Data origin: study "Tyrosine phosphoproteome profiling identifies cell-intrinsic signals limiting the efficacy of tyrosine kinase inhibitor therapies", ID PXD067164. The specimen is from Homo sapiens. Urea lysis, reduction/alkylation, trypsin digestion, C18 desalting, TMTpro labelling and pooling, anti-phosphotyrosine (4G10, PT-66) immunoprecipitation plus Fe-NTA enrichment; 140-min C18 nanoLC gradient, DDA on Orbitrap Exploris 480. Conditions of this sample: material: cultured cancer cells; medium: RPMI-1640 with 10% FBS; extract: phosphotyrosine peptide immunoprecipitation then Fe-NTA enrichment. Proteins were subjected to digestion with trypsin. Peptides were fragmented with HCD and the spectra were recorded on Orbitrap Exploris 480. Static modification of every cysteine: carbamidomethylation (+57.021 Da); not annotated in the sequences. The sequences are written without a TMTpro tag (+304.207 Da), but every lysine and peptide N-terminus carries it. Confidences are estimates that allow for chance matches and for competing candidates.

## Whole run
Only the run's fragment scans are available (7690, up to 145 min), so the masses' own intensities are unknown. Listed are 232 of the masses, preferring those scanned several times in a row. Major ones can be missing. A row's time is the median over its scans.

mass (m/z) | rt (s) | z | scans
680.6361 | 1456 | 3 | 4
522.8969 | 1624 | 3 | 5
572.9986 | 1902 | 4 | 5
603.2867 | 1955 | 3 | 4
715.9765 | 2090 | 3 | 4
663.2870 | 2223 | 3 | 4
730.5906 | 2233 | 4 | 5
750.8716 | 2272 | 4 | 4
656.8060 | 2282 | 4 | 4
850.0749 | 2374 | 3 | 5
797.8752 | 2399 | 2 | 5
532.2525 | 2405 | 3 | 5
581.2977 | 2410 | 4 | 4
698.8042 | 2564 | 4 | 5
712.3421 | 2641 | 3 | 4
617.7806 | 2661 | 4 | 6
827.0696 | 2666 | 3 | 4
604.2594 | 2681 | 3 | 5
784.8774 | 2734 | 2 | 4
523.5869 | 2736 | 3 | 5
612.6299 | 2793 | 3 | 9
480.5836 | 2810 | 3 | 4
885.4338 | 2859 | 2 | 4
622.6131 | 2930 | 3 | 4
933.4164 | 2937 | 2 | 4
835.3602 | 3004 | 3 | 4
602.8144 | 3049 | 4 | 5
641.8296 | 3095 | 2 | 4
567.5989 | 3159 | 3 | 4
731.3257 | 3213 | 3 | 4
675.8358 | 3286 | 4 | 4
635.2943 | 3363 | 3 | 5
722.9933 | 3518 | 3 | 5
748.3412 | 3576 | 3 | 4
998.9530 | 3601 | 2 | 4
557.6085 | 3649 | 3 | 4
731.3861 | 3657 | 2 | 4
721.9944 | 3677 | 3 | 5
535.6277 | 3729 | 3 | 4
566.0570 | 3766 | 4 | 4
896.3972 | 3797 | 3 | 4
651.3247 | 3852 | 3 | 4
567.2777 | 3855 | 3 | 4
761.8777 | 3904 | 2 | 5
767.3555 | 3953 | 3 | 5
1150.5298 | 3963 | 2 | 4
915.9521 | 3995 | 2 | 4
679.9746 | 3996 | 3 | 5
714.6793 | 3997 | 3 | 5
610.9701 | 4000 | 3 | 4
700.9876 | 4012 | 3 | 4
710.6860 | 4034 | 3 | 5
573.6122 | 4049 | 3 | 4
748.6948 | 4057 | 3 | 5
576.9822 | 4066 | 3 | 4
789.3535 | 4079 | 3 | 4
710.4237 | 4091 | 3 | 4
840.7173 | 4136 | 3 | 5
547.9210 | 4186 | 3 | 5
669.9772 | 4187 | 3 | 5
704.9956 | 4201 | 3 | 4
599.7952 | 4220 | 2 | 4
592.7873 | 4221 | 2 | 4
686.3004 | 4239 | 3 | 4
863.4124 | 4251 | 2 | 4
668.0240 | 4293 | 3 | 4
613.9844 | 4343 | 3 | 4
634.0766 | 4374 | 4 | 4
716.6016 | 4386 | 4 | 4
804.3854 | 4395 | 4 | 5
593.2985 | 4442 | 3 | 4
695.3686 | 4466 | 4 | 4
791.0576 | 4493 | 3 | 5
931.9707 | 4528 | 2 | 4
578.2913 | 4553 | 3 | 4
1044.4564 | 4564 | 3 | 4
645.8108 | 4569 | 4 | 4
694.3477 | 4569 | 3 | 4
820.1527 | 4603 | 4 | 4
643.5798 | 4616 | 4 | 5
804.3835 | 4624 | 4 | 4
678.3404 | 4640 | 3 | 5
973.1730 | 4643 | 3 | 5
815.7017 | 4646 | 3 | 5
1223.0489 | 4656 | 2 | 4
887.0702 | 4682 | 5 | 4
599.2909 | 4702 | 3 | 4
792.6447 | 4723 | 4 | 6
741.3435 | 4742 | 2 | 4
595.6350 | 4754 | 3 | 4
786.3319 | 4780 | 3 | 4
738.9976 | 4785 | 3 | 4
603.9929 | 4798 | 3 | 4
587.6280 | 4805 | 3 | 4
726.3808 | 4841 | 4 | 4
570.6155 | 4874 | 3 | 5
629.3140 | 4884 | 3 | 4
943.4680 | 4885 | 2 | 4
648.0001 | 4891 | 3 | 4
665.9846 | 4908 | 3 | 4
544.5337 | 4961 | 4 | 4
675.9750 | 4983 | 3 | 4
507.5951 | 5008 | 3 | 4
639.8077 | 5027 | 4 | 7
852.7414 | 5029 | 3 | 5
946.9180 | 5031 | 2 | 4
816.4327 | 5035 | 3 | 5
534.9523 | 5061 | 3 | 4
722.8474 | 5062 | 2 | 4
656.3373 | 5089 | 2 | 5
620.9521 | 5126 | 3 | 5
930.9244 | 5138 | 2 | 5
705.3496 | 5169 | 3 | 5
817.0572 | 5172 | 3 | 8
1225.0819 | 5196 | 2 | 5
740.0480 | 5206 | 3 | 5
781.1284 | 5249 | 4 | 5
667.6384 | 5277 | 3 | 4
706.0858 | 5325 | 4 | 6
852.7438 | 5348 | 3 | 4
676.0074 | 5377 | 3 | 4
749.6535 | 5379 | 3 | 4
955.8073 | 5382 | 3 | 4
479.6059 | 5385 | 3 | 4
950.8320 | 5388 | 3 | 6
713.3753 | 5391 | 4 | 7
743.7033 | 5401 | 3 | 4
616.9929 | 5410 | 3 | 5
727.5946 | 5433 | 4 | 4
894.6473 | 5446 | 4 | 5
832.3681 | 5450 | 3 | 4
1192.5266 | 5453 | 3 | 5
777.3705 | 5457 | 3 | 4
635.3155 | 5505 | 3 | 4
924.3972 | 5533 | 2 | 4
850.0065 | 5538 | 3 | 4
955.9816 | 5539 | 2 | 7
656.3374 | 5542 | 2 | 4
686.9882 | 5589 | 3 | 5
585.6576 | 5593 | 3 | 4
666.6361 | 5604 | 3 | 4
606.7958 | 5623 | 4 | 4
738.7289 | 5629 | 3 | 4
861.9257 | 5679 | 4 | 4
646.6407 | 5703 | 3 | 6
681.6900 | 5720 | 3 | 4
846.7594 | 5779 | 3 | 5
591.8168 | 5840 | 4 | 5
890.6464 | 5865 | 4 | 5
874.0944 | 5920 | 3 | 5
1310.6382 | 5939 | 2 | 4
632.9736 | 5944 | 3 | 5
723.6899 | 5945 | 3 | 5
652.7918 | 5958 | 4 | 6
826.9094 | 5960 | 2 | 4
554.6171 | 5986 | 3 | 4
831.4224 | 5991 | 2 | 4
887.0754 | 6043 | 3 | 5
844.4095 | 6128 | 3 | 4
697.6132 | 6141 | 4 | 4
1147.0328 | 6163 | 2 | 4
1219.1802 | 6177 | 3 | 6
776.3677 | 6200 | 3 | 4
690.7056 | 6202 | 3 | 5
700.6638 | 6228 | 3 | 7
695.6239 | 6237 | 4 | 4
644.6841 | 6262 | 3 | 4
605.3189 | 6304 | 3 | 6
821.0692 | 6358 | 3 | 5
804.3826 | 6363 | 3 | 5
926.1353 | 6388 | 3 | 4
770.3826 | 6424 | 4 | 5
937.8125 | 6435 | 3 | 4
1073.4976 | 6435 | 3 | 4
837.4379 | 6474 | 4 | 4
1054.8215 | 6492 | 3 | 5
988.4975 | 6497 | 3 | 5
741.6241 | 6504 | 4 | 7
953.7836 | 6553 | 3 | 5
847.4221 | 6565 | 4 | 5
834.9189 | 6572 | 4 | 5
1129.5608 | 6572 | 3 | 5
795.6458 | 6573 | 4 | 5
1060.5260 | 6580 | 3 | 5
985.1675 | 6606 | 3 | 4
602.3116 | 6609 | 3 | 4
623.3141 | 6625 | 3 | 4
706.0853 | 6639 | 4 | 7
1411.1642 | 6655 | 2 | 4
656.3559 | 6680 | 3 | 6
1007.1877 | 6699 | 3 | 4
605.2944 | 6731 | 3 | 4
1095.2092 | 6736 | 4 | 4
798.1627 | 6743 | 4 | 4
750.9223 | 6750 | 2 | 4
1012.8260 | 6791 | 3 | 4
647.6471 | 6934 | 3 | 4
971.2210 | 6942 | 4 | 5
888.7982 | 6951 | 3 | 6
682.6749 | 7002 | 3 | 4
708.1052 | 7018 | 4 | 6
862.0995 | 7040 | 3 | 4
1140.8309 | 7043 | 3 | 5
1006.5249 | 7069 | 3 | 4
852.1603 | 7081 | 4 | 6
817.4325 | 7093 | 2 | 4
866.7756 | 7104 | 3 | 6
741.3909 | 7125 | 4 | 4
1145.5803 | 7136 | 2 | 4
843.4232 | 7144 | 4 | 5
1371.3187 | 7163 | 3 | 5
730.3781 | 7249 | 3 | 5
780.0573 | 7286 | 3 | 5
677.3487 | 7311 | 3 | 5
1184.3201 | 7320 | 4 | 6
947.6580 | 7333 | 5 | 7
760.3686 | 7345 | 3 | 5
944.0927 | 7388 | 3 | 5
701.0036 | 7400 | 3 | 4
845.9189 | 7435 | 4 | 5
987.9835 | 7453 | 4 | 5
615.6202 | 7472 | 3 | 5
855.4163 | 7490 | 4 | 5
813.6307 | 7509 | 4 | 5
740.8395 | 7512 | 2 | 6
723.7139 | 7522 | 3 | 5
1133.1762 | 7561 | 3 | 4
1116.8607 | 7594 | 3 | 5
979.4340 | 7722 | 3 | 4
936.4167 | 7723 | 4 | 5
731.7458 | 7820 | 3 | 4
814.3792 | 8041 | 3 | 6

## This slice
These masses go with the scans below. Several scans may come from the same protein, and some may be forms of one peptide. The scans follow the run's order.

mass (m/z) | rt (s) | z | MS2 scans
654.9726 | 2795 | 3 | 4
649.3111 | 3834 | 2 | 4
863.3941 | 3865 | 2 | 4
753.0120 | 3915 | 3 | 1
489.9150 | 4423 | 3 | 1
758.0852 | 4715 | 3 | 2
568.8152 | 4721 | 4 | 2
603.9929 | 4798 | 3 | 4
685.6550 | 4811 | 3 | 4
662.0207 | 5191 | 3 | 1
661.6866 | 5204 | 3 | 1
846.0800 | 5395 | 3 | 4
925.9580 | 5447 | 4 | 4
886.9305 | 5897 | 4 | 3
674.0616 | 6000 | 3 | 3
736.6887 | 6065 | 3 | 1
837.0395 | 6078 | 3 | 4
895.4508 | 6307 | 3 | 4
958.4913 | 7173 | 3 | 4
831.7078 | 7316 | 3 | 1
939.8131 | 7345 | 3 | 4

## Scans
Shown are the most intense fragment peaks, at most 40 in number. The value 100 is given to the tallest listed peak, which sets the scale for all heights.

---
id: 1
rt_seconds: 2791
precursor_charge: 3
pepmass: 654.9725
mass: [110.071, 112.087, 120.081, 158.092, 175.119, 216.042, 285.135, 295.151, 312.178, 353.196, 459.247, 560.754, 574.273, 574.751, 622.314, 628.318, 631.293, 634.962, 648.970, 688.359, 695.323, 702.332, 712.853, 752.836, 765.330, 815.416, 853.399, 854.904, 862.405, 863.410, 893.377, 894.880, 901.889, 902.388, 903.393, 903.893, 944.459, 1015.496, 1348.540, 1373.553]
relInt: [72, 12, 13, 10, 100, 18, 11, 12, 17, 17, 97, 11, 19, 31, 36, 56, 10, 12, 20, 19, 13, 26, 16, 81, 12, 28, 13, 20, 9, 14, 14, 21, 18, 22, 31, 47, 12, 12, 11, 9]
Annotated peaks: 175.119 y1, 312.178 y2, 459.247 y3, 574.273 y4, 702.332 y5, 815.416 y6, 944.459 y7, 1015.496 y8, 1373.553 y10, 765.330 y11 2+, 353.196 b3 2+, 574.751 b6 2+, 631.293 b7 2+, 695.323 b8 2+, 752.836 b9 2+, 158.092 y1-NH3, 295.151 y2-NH3, 688.359 b3-NH3, 622.314 prec-H3PO4 3+, 648.970 prec-H2O 3+, 285.135 internal FH, 110.071 immonium H, 112.087 immonium R-NH3, 120.081 immonium F, 216.042 immonium Y(ph)
Peptide call: ERDY(ph)AEIQDFHR (almost certain)
Protein: Partitioning defective 3 homolog (PARD3, Q8TEW0)

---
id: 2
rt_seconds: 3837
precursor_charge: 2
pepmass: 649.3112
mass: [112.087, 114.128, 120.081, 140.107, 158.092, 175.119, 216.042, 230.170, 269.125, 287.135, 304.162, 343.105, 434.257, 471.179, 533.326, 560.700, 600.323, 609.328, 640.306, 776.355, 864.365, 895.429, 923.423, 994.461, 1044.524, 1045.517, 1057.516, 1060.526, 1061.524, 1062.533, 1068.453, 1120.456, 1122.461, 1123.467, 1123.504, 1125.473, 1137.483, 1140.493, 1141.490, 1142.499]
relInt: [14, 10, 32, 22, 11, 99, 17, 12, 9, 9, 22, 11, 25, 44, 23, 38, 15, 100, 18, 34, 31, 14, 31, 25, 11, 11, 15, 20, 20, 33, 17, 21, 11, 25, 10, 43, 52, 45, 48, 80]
Annotated peaks: 175.119 y1, 304.162 y2, 864.365 y6, 434.257 b1, 533.326 b2, 776.355 b3, 923.423 b4, 994.461 b5, 1123.504 b6, 158.092 y1-NH3, 287.135 y2-NH3, 895.429 a4, 600.323 prec-H3PO4 2+, 640.306 prec-H2O 2+, 112.087 immonium R-NH3, 120.081 immonium F, 216.042 immonium Y(ph)
Peptide call: EVY(ph)FAER (almost certain)
Protein: Cysteine-rich protein 1 (CRIP1, P50238)

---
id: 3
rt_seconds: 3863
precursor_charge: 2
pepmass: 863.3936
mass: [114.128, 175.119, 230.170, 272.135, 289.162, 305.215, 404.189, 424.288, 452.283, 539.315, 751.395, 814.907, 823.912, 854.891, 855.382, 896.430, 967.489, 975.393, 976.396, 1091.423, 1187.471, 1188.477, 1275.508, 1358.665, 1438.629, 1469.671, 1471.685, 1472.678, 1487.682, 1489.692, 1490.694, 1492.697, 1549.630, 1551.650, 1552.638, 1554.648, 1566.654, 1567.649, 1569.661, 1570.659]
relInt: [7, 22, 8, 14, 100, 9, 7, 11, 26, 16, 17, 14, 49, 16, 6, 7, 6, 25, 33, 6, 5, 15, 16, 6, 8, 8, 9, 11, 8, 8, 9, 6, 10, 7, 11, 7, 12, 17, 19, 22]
Annotated peaks: 175.119 y1, 289.162 y2, 404.189 y3, 975.393 y7, 1187.471 y9, 452.283 b1, 539.315 b2, 751.395 b4, 272.135 y2-NH3, 424.288 a1, 305.215 intact tag
Peptide call: FSPDSQY(ph)IDNR (almost certain)
Protein: Partitioning defective 3 homolog (PARD3, Q8TEW0)

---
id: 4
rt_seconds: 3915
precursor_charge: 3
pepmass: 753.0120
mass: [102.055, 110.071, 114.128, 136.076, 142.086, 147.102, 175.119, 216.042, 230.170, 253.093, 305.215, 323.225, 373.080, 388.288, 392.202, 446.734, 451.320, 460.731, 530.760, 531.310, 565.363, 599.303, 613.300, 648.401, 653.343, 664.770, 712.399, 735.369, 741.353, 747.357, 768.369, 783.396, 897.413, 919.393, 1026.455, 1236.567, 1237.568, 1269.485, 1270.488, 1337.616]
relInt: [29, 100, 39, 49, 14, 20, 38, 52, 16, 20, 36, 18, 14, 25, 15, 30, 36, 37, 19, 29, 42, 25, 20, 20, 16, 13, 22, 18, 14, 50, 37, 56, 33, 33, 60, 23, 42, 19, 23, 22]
Annotated peaks: 451.320 y1, 565.363 y2, 712.399 y3, 653.343 b4, 768.369 b5, 897.413 b6, 1026.455 b7, 1269.485 b8, 648.401 y3-CH4SO, 102.055 immonium E, 136.076 immonium Y, 216.042 immonium Y(ph), 305.215 intact tag, 1270.488 b8 13C
Peptide call: SSSSDEEY(ph)IYM(ox)NK (highly likely)
Protein: Actin filament-associated protein 1-like 2 (AFAP1L2, Q8N4X5)

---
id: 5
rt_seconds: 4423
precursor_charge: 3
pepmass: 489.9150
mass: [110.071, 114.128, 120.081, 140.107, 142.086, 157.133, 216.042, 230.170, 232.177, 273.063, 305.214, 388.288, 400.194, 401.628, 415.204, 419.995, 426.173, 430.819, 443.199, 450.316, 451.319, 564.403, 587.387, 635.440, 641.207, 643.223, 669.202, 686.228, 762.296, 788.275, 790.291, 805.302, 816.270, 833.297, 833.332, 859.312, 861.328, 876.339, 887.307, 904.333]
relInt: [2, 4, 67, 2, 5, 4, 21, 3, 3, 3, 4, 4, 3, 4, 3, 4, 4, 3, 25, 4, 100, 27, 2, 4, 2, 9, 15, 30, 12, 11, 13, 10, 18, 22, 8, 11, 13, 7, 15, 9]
Annotated peaks: nothing assigned
Peptide call: unassigned

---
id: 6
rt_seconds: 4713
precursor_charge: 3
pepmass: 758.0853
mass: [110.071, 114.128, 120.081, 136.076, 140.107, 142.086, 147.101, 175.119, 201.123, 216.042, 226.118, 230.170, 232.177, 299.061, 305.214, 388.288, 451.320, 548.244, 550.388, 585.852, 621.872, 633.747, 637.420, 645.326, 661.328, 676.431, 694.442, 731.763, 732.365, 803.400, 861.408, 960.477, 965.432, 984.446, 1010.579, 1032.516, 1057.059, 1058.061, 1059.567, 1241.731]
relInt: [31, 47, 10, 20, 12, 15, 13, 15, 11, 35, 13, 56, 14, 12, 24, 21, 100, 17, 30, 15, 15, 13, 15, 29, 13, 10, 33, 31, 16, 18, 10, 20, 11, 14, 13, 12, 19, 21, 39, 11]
Annotated peaks: 451.320 y1, 585.852 y5 2+, 1241.731 y6, 548.244 b1, 661.328 b2, 732.365 b3, 861.408 b4, 960.477 b5, 136.076 immonium Y, 216.042 immonium Y(ph), 305.214 intact tag
Peptide call: Y(ph)LAEVAAGDDKK (almost certain)
Protein: 14-3-3 protein zeta/delta (YWHAZ, P63104)

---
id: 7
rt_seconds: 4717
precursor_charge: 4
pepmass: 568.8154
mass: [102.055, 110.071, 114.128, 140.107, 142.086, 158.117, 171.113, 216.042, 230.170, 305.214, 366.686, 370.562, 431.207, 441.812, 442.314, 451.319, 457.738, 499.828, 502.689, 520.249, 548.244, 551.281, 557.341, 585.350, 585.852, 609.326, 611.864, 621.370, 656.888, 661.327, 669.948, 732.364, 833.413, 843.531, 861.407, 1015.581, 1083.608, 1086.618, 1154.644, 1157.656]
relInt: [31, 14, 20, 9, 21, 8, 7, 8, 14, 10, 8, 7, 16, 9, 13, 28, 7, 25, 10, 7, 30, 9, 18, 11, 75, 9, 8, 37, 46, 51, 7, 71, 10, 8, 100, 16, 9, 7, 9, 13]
The same neutral mass as scan 6, at another charge and at about the same time. Shared peaks include scan 6's b1, b2, b3, b4, y1 and y5 2+.
Annotated peaks: 451.319 y1, 442.314 y2 2+, 499.828 y3 2+, 557.341 y4 2+, 585.852 y5 2+, 621.370 y6 2+, 656.888 y7 2+, 548.244 b1, 661.327 b2, 732.364 b3, 861.407 b4, 520.249 a1, 833.413 a4, 171.113 internal VA, 102.055 immonium E, 216.042 immonium Y(ph), 305.214 intact tag
Peptide call: Y(ph)LAEVAAGDDKK (almost certain)
Protein: 14-3-3 protein zeta/delta (YWHAZ, P63104)

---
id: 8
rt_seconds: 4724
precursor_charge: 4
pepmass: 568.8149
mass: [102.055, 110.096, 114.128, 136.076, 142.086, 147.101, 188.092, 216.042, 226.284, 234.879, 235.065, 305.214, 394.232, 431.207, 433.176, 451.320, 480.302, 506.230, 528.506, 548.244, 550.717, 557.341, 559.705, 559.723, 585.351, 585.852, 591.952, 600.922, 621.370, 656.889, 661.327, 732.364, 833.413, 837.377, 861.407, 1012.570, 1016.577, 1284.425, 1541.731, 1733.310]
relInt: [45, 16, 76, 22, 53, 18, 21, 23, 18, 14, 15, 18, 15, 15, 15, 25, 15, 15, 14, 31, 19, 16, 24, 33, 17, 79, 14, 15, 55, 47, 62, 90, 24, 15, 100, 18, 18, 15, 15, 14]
Same precursor as scan 7 and at about the same time. Shared peaks include that scan's b2, b3, b4, y1, y4 2+, y5 2+, y6 2+ and y7 2+.
Annotated peaks: 451.320 y1, 557.341 y4 2+, 585.852 y5 2+, 621.370 y6 2+, 656.889 y7 2+, 548.244 b1, 661.327 b2, 732.364 b3, 861.407 b4, 833.413 a4, 102.055 immonium E, 136.076 immonium Y, 216.042 immonium Y(ph), 305.214 intact tag
Peptide call: Y(ph)LAEVAAGDDKK (almost certain)
Protein: 14-3-3 protein zeta/delta (YWHAZ, P63104)

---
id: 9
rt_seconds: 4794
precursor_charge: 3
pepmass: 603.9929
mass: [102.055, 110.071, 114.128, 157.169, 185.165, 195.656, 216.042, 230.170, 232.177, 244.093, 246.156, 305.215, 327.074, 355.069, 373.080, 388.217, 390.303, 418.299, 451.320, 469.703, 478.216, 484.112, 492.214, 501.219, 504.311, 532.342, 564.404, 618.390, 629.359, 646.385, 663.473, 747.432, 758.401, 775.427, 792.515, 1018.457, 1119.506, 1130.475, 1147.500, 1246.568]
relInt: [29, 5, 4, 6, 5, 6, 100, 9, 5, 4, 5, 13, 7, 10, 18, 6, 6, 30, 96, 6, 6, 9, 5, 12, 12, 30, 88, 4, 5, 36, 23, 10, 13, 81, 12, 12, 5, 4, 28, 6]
Annotated peaks: 451.320 y1, 564.404 y2, 663.473 y3, 792.515 y4, 418.299 b1, 532.342 b2, 646.385 b3, 775.427 b4, 1018.457 b5, 1147.500 b6, 1246.568 b7, 629.359 b3-NH3, 758.401 b4-NH3, 1130.475 b6-NH3, 390.303 a1, 618.390 a3, 747.432 a4, 1119.506 a6, 244.093 internal NE, 355.069 internal EY(ph)-H2O, 373.080 internal EY(ph), 102.055 immonium E, 216.042 immonium Y(ph), 305.215 intact tag
Peptide call: LNNEY(ph)EVIK (almost certain)
Protein: Thyroid receptor-interacting protein 11 (TRIP11, Q15643)

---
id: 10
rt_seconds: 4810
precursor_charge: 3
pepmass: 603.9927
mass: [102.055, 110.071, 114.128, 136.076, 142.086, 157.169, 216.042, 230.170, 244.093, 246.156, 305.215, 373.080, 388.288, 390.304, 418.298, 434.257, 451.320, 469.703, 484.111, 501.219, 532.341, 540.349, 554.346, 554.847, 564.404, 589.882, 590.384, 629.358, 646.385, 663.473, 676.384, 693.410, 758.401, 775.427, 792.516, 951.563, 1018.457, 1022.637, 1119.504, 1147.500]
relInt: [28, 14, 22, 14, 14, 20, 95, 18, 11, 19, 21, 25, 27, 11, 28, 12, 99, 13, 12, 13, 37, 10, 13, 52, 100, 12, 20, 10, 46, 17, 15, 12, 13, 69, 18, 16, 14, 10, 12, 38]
Same precursor as scan 9 and at about the same time. Recurring here: scan 9's b3, b4, b5, b6, y1, y2, y3 and y4.
Annotated peaks: 451.320 y1, 564.404 y2, 663.473 y3, 792.516 y4, 418.298 b1, 532.341 b2, 646.385 b3, 775.427 b4, 1018.457 b5, 1147.500 b6, 629.358 b3-NH3, 758.401 b4-NH3, 390.304 a1, 1119.504 a6, 244.093 internal NE, 373.080 internal EY(ph), 102.055 immonium E, 136.076 immonium Y, 216.042 immonium Y(ph), 305.215 intact tag
Peptide call: LNNEY(ph)EVIK (almost certain)
Protein: Thyroid receptor-interacting protein 11 (TRIP11, Q15643)

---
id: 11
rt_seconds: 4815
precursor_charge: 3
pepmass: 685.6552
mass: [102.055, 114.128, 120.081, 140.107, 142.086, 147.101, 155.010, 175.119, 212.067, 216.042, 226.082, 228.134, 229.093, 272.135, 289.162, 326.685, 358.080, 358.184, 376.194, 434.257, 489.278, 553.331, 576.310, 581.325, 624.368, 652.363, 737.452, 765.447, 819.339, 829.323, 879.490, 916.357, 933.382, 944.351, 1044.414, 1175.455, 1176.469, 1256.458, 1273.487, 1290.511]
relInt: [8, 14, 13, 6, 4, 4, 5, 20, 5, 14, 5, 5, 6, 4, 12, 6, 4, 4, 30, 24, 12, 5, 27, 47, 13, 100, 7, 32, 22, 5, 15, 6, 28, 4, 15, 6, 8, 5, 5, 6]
Annotated peaks: 175.119 y1, 289.162 y2, 376.194 y3, 489.278 y4, 576.310 y5, 819.339 y6, 933.382 y7, 1176.469 y9, 1290.511 y10, 434.257 b1, 581.325 b2, 652.363 b3, 765.447 b4, 879.490 b5, 272.135 y2-NH3, 358.184 y3-H2O, 916.357 y7-NH3, 1044.414 y8-H2O, 1273.487 y10-NH3, 553.331 a2, 624.368 a3, 737.452 a4, 228.134 internal LN, 229.093 internal NN, 358.080 internal NY(ph), 102.055 immonium E, 120.081 immonium F, 216.042 immonium Y(ph)
Peptide call: EFALNNENY(ph)SLSNR (almost certain)
Protein: Leucine zipper protein 1 (LUZP1, Q86V48)

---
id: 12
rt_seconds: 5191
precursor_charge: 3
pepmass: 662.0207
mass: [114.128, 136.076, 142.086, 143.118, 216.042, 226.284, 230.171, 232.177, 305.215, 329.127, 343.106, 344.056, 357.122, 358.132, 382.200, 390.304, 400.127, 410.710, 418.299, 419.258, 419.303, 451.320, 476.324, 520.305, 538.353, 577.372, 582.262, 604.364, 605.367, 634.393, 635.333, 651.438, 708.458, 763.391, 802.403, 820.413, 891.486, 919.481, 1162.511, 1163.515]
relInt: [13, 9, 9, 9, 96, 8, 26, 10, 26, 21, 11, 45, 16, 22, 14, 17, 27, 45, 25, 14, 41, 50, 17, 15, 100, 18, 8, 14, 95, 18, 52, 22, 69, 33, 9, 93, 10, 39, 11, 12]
Annotated peaks: 451.320 y1, 538.353 y2, 651.438 y3, 708.458 y4, 419.258 b1, 520.305 b2, 635.333 b3, 763.391 b4, 820.413 b5, 919.481 b6, 1162.511 b7, 802.403 b5-H2O, 891.486 a6, 329.127 internal Y(ph)L-CO, 343.106 internal VY(ph), 357.122 internal Y(ph)L, 400.127 internal GVY(ph), 136.076 immonium Y, 216.042 immonium Y(ph), 305.215 intact tag, 1163.515 b7 13C
Peptide call: NTDQGVY(ph)LGLSK isolated at M+1 (almost certain)
Protein: Syntaxin-5 (STX5, Q13190)

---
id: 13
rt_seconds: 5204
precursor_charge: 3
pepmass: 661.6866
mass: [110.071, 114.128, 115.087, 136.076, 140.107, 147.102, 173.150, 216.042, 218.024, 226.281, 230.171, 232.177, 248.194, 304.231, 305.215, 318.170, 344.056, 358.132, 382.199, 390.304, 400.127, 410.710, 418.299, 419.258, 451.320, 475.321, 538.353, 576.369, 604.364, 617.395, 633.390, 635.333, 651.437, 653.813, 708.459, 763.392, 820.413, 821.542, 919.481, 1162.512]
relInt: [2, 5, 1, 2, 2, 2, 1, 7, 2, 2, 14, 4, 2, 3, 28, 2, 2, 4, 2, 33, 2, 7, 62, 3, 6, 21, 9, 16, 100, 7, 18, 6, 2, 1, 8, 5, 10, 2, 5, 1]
Annotated peaks: 451.320 y1, 538.353 y2, 651.437 y3, 708.459 y4, 821.542 y5, 419.258 b1, 635.333 b3, 763.392 b4, 820.413 b5, 919.481 b6, 1162.512 b7, 136.076 immonium Y, 216.042 immonium Y(ph), 305.215 intact tag
Peptide call: NTDQGVY(ph)LGLSK (highly likely)
Protein: Syntaxin-5 (STX5, Q13190)

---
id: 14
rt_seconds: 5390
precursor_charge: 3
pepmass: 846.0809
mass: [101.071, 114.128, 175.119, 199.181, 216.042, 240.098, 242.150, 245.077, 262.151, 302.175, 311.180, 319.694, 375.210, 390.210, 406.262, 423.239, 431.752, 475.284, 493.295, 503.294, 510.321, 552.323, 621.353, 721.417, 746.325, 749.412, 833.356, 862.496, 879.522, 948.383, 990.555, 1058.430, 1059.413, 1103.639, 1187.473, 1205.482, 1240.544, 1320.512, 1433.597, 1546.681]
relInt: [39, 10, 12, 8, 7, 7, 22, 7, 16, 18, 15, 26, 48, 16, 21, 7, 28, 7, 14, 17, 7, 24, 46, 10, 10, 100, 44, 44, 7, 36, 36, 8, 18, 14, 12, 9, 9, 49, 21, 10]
Annotated peaks: 175.119 y1, 262.151 y2, 390.210 y3, 503.294 y4, 746.325 y5, 833.356 y6, 948.383 y7, 1205.482 y9, 1320.512 y10, 1433.597 y11, 1546.681 y12, 406.262 b1, 493.295 b2, 621.353 b3, 749.412 b4, 862.496 b5, 990.555 b6, 1103.639 b7, 1058.430 y8-H2O, 1059.413 y8-NH3, 1187.473 y9-H2O, 475.284 b2-H2O, 721.417 a4, 242.150 internal QL, 245.077 internal DE, 101.071 immonium Q, 216.042 immonium Y(ph)
Peptide call: TSQQLQLIDEQDSY(ph)IQSR (almost certain)
Protein: Syntaxin-5 (STX5, Q13190)

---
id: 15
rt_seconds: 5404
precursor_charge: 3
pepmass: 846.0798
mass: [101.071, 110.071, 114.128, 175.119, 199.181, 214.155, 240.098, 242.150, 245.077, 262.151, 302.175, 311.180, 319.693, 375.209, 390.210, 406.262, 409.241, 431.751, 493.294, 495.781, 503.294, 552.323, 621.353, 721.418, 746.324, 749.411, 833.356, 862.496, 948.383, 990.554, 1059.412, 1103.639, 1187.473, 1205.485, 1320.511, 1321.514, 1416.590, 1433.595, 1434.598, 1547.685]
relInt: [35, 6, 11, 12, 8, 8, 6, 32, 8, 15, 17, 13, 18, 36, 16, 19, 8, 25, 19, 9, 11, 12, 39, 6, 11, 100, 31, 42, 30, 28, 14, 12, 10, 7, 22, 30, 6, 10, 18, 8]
The same precursor as scan 14 and at about the same time. The peaks in common include scan 14's y3, y4, y5, y6, y7, y9, y10 and y11.
Annotated peaks: 175.119 y1, 262.151 y2, 390.210 y3, 503.294 y4, 746.324 y5, 833.356 y6, 948.383 y7, 1205.485 y9, 1320.511 y10, 1433.595 y11, 406.262 b1, 493.294 b2, 621.353 b3, 749.411 b4, 862.496 b5, 990.554 b6, 1103.639 b7, 1059.412 y8-NH3, 1187.473 y9-H2O, 721.418 a4, 214.155 internal QL-CO, 242.150 internal QL, 245.077 internal DE, 101.071 immonium Q, 1321.514 y10 13C
Peptide call: TSQQLQLIDEQDSY(ph)IQSR (almost certain)
Protein: Syntaxin-5 (STX5, Q13190)

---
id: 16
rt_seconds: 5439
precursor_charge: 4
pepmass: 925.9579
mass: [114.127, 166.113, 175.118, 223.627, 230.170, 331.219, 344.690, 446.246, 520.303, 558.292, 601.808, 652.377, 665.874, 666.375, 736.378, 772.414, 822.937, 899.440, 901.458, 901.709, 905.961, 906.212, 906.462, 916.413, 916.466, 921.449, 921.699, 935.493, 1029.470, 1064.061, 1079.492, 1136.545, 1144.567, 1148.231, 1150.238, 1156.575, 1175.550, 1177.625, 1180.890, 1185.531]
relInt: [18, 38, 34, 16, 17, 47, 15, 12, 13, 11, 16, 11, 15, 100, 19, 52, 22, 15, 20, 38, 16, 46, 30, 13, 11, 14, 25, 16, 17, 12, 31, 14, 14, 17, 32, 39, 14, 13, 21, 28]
Annotated peaks: 175.118 y1, 331.219 y2, 166.113 y2 2+, 446.246 y3, 223.627 y3 2+, 344.690 y5 2+, 558.292 y9 2+, 601.808 y10 2+, 916.413 y15 2+, 1079.492 y18 2+, 1185.531 y20 2+, 520.303 b2, 736.378 b4, 899.440 b5, 666.375 b6 2+, 772.414 b8 2+, 822.937 b9 2+, 935.493 b11 2+, 1064.061 b14 2+, 901.458 prec-H3PO4 4+, 921.449 prec-H2O 4+, 921.699 prec-NH3 4+, 901.709 prec-H3PO4 4+ 13C
Peptide call: SQSEYKPDTPQSGLEY(ph)SGIQELEDRR (highly likely)
Protein: Serine/threonine-protein kinase N2 (PKN2, Q16513)

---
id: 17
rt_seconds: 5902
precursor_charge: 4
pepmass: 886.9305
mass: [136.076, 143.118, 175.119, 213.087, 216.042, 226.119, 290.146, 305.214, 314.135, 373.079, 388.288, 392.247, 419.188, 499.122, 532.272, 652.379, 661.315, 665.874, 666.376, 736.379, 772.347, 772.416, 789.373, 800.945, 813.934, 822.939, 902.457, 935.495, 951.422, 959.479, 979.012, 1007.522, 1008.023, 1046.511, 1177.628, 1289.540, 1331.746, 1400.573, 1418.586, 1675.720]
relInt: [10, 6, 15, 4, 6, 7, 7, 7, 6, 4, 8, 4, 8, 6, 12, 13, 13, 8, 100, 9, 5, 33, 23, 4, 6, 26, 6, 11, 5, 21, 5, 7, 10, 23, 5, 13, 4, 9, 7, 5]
Relative to scan 16, this peptide measures about 156.11 Da lighter. Recurring here: scan 16's b4, b6 2+, b8 2+, b9 2+, b11 2+ and y1.
Annotated peaks: 175.119 y1, 290.146 y2, 419.188 y3, 532.272 y4, 661.315 y5, 789.373 y6, 902.457 y7, 959.479 y8, 1046.511 y9, 1289.540 y10, 1418.586 y11, 1675.720 y14, 392.247 b1, 736.379 b4, 1331.746 b6, 666.376 b6 2+, 772.416 b8 2+, 822.939 b9 2+, 935.495 b11 2+, 979.012 b12 2+, 1007.522 b13 2+, 772.347 y6-NH3, 1400.573 y11-H2O, 813.934 b9-H2O 2+, 213.087 internal PD, 226.119 internal PQ, 314.135 internal PDT, 373.079 internal EY(ph), 136.076 immonium Y, 216.042 immonium Y(ph), 305.214 intact tag, 1008.023 b13 2+ 13C
Peptide call: SQSEYKPDTPQSGLEY(ph)SGIQELEDR (almost certain)
Protein: Serine/threonine-protein kinase N2 (PKN2, Q16513)

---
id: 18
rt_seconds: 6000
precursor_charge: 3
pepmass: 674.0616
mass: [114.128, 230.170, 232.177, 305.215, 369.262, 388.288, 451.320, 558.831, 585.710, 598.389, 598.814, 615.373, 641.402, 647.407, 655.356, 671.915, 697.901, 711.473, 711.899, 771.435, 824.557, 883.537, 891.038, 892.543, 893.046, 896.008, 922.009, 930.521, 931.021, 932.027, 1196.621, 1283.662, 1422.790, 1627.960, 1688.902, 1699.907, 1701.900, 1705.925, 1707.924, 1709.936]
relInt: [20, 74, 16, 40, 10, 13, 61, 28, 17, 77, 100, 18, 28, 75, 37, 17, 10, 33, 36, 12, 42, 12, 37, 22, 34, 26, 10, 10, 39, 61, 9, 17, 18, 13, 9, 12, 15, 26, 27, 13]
Annotated peaks: 451.320 y1, 598.389 y2, 711.473 y3, 824.557 y4, 1283.662 y7, 369.262 b1 2+, 1196.621 b4, 598.814 b4 2+, 655.356 b5 2+, 1422.790 b6, 711.899 b6 2+, 641.402 prec-H3PO4 3+, 305.215 intact tag
Peptide call: KTY(ph)DLLFK (almost certain)
Protein: Ras-related protein Rab-10 (RAB10, P61026)

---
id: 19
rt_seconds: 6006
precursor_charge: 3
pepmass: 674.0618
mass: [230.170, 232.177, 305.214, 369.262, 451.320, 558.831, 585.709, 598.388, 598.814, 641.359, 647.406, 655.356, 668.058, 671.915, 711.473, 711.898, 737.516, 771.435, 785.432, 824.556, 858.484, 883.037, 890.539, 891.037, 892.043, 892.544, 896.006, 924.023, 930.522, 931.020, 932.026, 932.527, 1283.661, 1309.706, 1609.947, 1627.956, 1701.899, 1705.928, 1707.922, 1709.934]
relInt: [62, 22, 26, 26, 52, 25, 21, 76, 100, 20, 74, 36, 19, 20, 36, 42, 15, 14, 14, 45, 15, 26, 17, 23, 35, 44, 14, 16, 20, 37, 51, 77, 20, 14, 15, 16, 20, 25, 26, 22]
The same precursor as scan 18 and at about the same time. The peaks in common include that scan's b4 2+, b5 2+, b6 2+, y1, y2, y3, y4 and y7.
Annotated peaks: 451.320 y1, 598.388 y2, 711.473 y3, 824.556 y4, 1283.661 y7, 737.516 b1, 369.262 b1 2+, 598.814 b4 2+, 1309.706 b5, 655.356 b5 2+, 711.898 b6 2+, 785.432 b7 2+, 668.058 prec-H2O 3+, 305.214 intact tag
Peptide call: KTY(ph)DLLFK (almost certain)
Protein: Ras-related protein Rab-10 (RAB10, P61026)

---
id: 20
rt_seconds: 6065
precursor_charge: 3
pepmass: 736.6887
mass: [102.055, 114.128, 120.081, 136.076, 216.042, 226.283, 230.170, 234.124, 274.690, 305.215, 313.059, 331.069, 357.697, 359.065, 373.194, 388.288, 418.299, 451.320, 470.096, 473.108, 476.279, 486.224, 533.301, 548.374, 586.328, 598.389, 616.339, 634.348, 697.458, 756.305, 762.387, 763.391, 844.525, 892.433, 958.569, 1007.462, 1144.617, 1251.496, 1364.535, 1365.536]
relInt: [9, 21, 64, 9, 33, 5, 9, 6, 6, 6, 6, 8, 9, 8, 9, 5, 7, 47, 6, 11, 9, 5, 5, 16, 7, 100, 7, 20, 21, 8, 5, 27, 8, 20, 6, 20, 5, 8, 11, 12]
Annotated peaks: 451.320 y1, 598.389 y2, 697.458 y3, 844.525 y4, 958.569 y5, 476.279 b2, 533.301 b3, 634.348 b4, 763.391 b5, 892.433 b6, 1007.462 b7, 1364.535 b9, 616.339 b4-H2O, 331.069 internal DY(ph)-CO, 359.065 internal DY(ph), 473.108 internal DY(ph)N, 102.055 immonium E, 120.081 immonium F, 136.076 immonium Y, 216.042 immonium Y(ph), 305.215 intact tag, 1365.536 b9 13C
Peptide call: GNGTEEDY(ph)NFVFK (almost certain)
Protein: Ras-related protein Rab-25 (RAB25, P57735)

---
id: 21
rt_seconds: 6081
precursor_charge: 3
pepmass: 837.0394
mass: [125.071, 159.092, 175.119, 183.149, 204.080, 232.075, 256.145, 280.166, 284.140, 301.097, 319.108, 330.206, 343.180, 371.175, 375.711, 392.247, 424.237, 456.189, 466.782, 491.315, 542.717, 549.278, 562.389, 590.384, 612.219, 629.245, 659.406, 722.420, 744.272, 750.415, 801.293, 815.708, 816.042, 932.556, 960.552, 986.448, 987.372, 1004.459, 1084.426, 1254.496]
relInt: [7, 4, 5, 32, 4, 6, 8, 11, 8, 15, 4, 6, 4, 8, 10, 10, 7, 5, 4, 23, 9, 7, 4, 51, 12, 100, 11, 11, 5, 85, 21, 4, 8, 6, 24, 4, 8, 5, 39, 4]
Annotated peaks: 175.119 y1, 629.245 y4, 744.272 y5, 801.293 y6, 987.372 y7, 1084.426 y8, 542.717 y8 2+, 392.247 b1, 491.315 b2, 590.384 b3, 750.415 b4, 960.552 b6, 612.219 y4-NH3, 1254.496 y10-CH4SO, 562.389 a3, 722.420 a4, 932.556 a6, 815.708 prec-CH4SO 3+, 204.080 internal CA-CO, 232.075 internal CA, 256.145 internal PW-CO, 284.140 internal PW, 301.097 internal CAS-H2O, 319.108 internal CAS, 371.175 internal CPI, 456.189 internal PWGD, 159.092 immonium W, 816.042 prec-CH4SO 3+ 13C
Peptide call: SVVCPICASM(ox)PWGDPNY(ph)R (almost certain)
Protein: E3 ubiquitin-protein ligase RNF114 (RNF114, Q9Y508)

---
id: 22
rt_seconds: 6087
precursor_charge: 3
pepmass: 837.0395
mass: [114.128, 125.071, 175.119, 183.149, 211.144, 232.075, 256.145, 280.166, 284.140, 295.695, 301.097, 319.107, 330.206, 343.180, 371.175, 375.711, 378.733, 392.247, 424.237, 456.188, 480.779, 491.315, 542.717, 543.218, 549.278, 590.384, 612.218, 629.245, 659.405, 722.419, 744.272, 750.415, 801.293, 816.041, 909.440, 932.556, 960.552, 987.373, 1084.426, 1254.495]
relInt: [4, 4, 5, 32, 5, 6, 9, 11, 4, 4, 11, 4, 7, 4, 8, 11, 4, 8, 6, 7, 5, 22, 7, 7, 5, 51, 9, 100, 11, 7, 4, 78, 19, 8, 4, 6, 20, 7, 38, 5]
The same precursor as scan 21 and at about the same time. Shared peaks include scan 21's b6, y1, y4, y5, y6, y7, y8 and y8 2+.
Annotated peaks: 175.119 y1, 629.245 y4, 744.272 y5, 801.293 y6, 987.373 y7, 1084.426 y8, 542.717 y8 2+, 392.247 b1, 491.315 b2, 590.384 b3, 750.415 b4, 960.552 b6, 612.218 y4-NH3, 1254.495 y10-CH4SO, 722.419 a4, 932.556 a6, 183.149 internal PI-CO, 211.144 internal PI, 232.075 internal CA, 256.145 internal PW-CO, 284.140 internal PW, 301.097 internal CAS-H2O, 319.107 internal CAS, 371.175 internal CPI, 456.188 internal PWGD, 543.218 y8 2+ 13C
Peptide call: SVVCPICASM(ox)PWGDPNY(ph)R (almost certain)
Protein: E3 ubiquitin-protein ligase RNF114 (RNF114, Q9Y508)

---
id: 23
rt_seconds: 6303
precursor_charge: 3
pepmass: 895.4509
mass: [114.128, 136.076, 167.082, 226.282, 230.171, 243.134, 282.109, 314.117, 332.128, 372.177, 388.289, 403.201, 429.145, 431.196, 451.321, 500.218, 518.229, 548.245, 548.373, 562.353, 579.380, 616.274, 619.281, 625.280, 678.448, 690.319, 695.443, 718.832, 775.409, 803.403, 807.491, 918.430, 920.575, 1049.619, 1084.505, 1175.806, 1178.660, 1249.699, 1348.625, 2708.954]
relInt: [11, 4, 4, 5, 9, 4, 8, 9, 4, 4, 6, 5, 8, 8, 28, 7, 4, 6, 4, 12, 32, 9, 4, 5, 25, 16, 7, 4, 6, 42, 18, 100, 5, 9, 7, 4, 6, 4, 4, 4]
Annotated peaks: 451.321 y1, 579.380 y2, 678.448 y3, 807.491 y4, 920.575 y5, 1049.619 y6, 1178.660 y7, 1249.699 y8, 548.245 b1, 619.281 b2, 690.319 b3, 803.403 b4, 918.430 b5, 1348.625 b9, 562.353 y2-NH3, 1084.505 b7-H2O, 775.409 a4, 243.134 internal EL, 314.117 internal PSM(ox)-H2O, 332.128 internal PSM(ox), 372.177 internal EEL, 431.196 internal PSM(ox)V, 518.229 internal PSM(ox)VS, 136.076 immonium Y
Peptide call: Y(ph)AAIDPSM(ox)VSAEELEVQK (almost certain)
Protein: Maspardin (SPG21, Q9NZD8)

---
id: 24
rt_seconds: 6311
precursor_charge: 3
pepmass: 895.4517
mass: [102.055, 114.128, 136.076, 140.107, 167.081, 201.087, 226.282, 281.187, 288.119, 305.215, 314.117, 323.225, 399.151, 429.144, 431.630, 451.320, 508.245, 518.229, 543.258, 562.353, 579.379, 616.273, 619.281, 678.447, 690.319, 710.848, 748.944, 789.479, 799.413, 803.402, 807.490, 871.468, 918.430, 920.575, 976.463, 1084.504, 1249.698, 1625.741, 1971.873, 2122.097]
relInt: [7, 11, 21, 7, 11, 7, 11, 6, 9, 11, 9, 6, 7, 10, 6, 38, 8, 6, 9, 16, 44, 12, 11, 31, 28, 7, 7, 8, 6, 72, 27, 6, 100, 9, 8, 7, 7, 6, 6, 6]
Same precursor as scan 23 and at about the same time. Shared peaks include that scan's b4, b5, y1, y2, y3, y4, y5 and y8.
Annotated peaks: 451.320 y1, 579.379 y2, 678.447 y3, 807.490 y4, 920.575 y5, 1249.698 y8, 619.281 b2, 690.319 b3, 803.402 b4, 918.430 b5, 562.353 y2-NH3, 789.479 y4-H2O, 1084.504 b7-H2O, 201.087 internal AE, 288.119 internal SAE, 518.229 internal PSM(ox)VS, 102.055 immonium E, 136.076 immonium Y, 305.215 intact tag
Peptide call: Y(ph)AAIDPSM(ox)VSAEELEVQK (almost certain)
Protein: Maspardin (SPG21, Q9NZD8)

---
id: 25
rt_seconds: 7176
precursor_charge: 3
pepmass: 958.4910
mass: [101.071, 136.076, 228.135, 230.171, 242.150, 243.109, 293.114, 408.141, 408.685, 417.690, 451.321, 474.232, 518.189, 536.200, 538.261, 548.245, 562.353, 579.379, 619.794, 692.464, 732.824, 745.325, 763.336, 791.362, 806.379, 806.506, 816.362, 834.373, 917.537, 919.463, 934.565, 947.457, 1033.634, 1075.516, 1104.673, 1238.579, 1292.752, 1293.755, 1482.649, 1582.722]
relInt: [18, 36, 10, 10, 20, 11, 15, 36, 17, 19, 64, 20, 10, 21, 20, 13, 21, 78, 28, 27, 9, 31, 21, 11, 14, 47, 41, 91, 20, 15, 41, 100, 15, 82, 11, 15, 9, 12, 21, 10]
Annotated peaks: 451.321 y1, 579.379 y2, 692.464 y3, 806.506 y4, 934.565 y5, 1033.634 y6, 1104.673 y7, 1292.752 y9, 548.245 b1, 763.336 b4, 834.373 b5, 947.457 b6, 1075.516 b7, 1238.579 b8, 1482.649 b10, 562.353 y2-NH3, 917.537 y5-NH3, 745.325 b4-H2O, 816.362 b5-H2O, 806.379 a5, 919.463 a6, 228.135 internal VQ, 242.150 internal LQ, 243.109 internal QN, 293.114 internal YE, 408.141 internal YED, 536.200 internal QYED, 101.071 immonium Q, 136.076 immonium Y, 1293.755 y9 13C
Peptide call: Y(ph)AGSALQYEDVSTAVQNLQK (almost certain)
Protein: Vacuolar protein sorting-associated protein VTA1 homolog (VTA1, Q9NP79)

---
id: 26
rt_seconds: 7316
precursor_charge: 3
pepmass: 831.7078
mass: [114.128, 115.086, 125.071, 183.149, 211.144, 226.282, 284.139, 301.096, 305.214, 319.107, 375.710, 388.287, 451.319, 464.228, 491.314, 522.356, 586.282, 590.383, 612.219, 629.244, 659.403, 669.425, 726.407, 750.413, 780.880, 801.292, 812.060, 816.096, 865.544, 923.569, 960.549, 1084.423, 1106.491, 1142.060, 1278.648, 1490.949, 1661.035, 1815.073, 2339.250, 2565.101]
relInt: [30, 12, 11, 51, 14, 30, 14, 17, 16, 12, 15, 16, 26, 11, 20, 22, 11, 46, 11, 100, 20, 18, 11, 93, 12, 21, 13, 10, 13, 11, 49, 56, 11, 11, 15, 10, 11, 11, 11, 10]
Relative to scan 21, the neutral mass is about 15.99 Da lighter. Recurring here: that scan's b2, b3, b4, b6, y4, y6 and y8.
Annotated peaks: 629.244 y4, 801.292 y6, 1084.423 y8, 491.314 b2, 590.383 b3, 750.413 b4, 960.549 b6, 1278.648 b9, 612.219 y4-NH3, 183.149 internal PI-CO, 211.144 internal PI, 284.139 internal PW, 301.096 internal CAS-H2O, 319.107 internal CAS, 305.214 intact tag
Peptide call: SVVCPICASMPWGDPNY(ph)R (highly likely)
Protein: E3 ubiquitin-protein ligase RNF114 (RNF114, Q9Y508)

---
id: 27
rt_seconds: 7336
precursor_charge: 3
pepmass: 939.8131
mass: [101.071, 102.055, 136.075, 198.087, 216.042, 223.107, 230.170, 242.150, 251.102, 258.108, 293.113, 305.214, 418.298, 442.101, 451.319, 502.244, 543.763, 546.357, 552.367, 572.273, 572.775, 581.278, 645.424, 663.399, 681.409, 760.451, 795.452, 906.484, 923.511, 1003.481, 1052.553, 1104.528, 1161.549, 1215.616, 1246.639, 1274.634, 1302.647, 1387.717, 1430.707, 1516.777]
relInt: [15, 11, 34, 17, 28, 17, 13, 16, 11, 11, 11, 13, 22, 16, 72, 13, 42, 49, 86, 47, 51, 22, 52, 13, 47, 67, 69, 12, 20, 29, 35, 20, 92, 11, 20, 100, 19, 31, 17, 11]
Annotated peaks: 451.319 y1, 552.367 y2, 681.409 y3, 795.452 y4, 923.511 y5, 1052.553 y6, 1215.616 y7, 1302.647 y8, 1430.707 y9, 418.298 b1, 546.357 b2, 645.424 b3, 760.451 b4, 1003.481 b5, 1104.528 b6, 1161.549 b7, 1274.634 b8, 1387.717 b9, 663.399 y3-H2O, 906.484 y5-NH3, 1246.639 a8, 223.107 internal SY-CO, 242.150 internal IQ, 251.102 internal SY, 258.108 internal EQ, 293.113 internal YE, 101.071 immonium Q, 102.055 immonium E, 136.075 immonium Y, 216.042 immonium Y(ph), 305.214 intact tag
Peptide call: LQVDY(ph)TGLIQSYEQNETK (almost certain)
Protein: Thyroid receptor-interacting protein 11 (TRIP11, Q15643)

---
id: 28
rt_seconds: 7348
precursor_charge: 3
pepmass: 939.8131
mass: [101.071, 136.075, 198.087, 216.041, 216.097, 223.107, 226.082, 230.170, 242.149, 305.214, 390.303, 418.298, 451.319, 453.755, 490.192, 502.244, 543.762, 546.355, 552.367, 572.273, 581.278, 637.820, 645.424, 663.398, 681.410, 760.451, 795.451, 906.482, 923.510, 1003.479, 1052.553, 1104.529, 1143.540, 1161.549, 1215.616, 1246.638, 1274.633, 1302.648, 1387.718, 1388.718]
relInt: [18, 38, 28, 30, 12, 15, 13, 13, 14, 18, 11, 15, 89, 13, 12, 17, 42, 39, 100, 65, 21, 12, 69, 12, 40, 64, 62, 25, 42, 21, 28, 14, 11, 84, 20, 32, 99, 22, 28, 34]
Same precursor as scan 27 and at about the same time. The peaks in common include scan 27's y1, y2, y3, y4, y5, y6, y7 and y8.
Annotated peaks: 451.319 y1, 552.367 y2, 681.410 y3, 795.451 y4, 923.510 y5, 1052.553 y6, 1215.616 y7, 1302.648 y8, 418.298 b1, 546.355 b2, 645.424 b3, 760.451 b4, 1003.479 b5, 1104.529 b6, 1161.549 b7, 1274.633 b8, 1387.718 b9, 663.398 y3-H2O, 906.482 y5-NH3, 1143.540 b7-H2O, 390.303 a1, 1246.638 a8, 198.087 internal QS-H2O, 216.097 internal QS, 242.149 internal IQ, 101.071 immonium Q, 136.075 immonium Y, 216.041 immonium Y(ph), 305.214 intact tag, 1388.718 b9 13C
Peptide call: LQVDY(ph)TGLIQSYEQNETK (almost certain)
Protein: Thyroid receptor-interacting protein 11 (TRIP11, Q15643)

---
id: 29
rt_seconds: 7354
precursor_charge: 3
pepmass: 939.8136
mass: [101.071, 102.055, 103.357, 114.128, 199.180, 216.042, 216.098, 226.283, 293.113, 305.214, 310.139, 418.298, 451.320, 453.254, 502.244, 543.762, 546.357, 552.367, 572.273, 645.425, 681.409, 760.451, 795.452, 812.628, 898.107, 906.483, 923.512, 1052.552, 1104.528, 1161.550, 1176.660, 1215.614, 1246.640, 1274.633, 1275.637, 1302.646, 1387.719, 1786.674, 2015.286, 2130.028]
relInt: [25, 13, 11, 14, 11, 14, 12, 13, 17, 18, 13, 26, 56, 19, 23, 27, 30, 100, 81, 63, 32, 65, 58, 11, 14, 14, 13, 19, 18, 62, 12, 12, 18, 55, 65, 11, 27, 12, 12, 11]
The same precursor as scan 27 and at about the same time. The peaks in common include that scan's y1, y2, y3, y4, y5, y6, y7 and y8.
Annotated peaks: 451.320 y1, 552.367 y2, 681.409 y3, 795.452 y4, 923.512 y5, 1052.552 y6, 1215.614 y7, 1302.646 y8, 418.298 b1, 546.357 b2, 645.425 b3, 760.451 b4, 1104.528 b6, 1161.550 b7, 1274.633 b8, 1387.719 b9, 906.483 y5-NH3, 453.254 y5-H2O 2+, 1246.640 a8, 216.098 internal QS, 293.113 internal YE, 101.071 immonium Q, 102.055 immonium E, 216.042 immonium Y(ph), 305.214 intact tag, 1275.637 b8 13C
Peptide call: LQVDY(ph)TGLIQSYEQNETK (almost certain)
Protein: Thyroid receptor-interacting protein 11 (TRIP11, Q15643)

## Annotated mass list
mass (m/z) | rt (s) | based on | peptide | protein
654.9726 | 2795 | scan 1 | ERDY(ph)AEIQDFHR | PARD3
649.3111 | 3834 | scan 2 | EVY(ph)FAER | CRIP1
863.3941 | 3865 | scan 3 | FSPDSQY(ph)IDNR | PARD3
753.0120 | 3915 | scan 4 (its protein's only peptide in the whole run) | SSSSDEEY(ph)IYM(ox)NK | AFAP1L2 (rests on one peptide)
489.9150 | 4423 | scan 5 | unlabelled | -
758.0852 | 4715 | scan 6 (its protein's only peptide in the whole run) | Y(ph)LAEVAAGDDKK | YWHAZ (rests on one peptide)
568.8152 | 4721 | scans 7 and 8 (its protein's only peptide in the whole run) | Y(ph)LAEVAAGDDKK | YWHAZ (rests on one peptide)
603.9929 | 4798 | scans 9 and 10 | LNNEY(ph)EVIK | TRIP11
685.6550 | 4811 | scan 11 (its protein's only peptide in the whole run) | EFALNNENY(ph)SLSNR | LUZP1 (rests on one peptide)
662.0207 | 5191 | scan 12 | NTDQGVY(ph)LGLSK isolated at M+1 | STX5
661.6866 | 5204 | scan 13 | NTDQGVY(ph)LGLSK | STX5
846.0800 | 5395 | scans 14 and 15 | TSQQLQLIDEQDSY(ph)IQSR | STX5
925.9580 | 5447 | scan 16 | SQSEYKPDTPQSGLEY(ph)SGIQELEDRR | PKN2
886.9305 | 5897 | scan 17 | SQSEYKPDTPQSGLEY(ph)SGIQELEDR | PKN2
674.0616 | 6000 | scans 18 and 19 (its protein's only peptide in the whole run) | KTY(ph)DLLFK | RAB10 (rests on one peptide)
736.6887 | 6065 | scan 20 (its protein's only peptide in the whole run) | GNGTEEDY(ph)NFVFK | RAB25 (rests on one peptide)
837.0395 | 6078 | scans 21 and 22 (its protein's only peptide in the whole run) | SVVCPICASM(ox)PWGDPNY(ph)R | RNF114 (rests on one peptide)
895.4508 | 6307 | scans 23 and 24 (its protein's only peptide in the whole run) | Y(ph)AAIDPSM(ox)VSAEELEVQK | SPG21 (rests on one peptide)
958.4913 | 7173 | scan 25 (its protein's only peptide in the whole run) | Y(ph)AGSALQYEDVSTAVQNLQK | VTA1 (rests on one peptide)
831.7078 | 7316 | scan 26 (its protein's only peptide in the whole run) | SVVCPICASMPWGDPNY(ph)R | RNF114 (rests on one peptide)
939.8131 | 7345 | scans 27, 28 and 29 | LQVDY(ph)TGLIQSYEQNETK | TRIP11

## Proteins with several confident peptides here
- Scans 1 and 3: 2 peptides of Partitioning defective 3 homolog (PARD3, Q8TEW0). These scans cover residues 382-392 and 1077-1088 of its 1356 residues.
- Scans 9, 10, 27, 28 and 29: 2 peptides of Thyroid receptor-interacting protein 11 (TRIP11, Q15643). These scans cover residues 448-456 and 1263-1280 of its 1979 residues.
- Scans 12, 13, 14 and 15: 2 peptides of Syntaxin-5 (STX5, Q13190). These scans cover residues 11-22 and 252-269 of its 355 residues.
- Scans 16 and 17: 2 peptides of Serine/threonine-protein kinase N2 (PKN2, Q16513). These scans cover residues 620-645 of its 984 residues.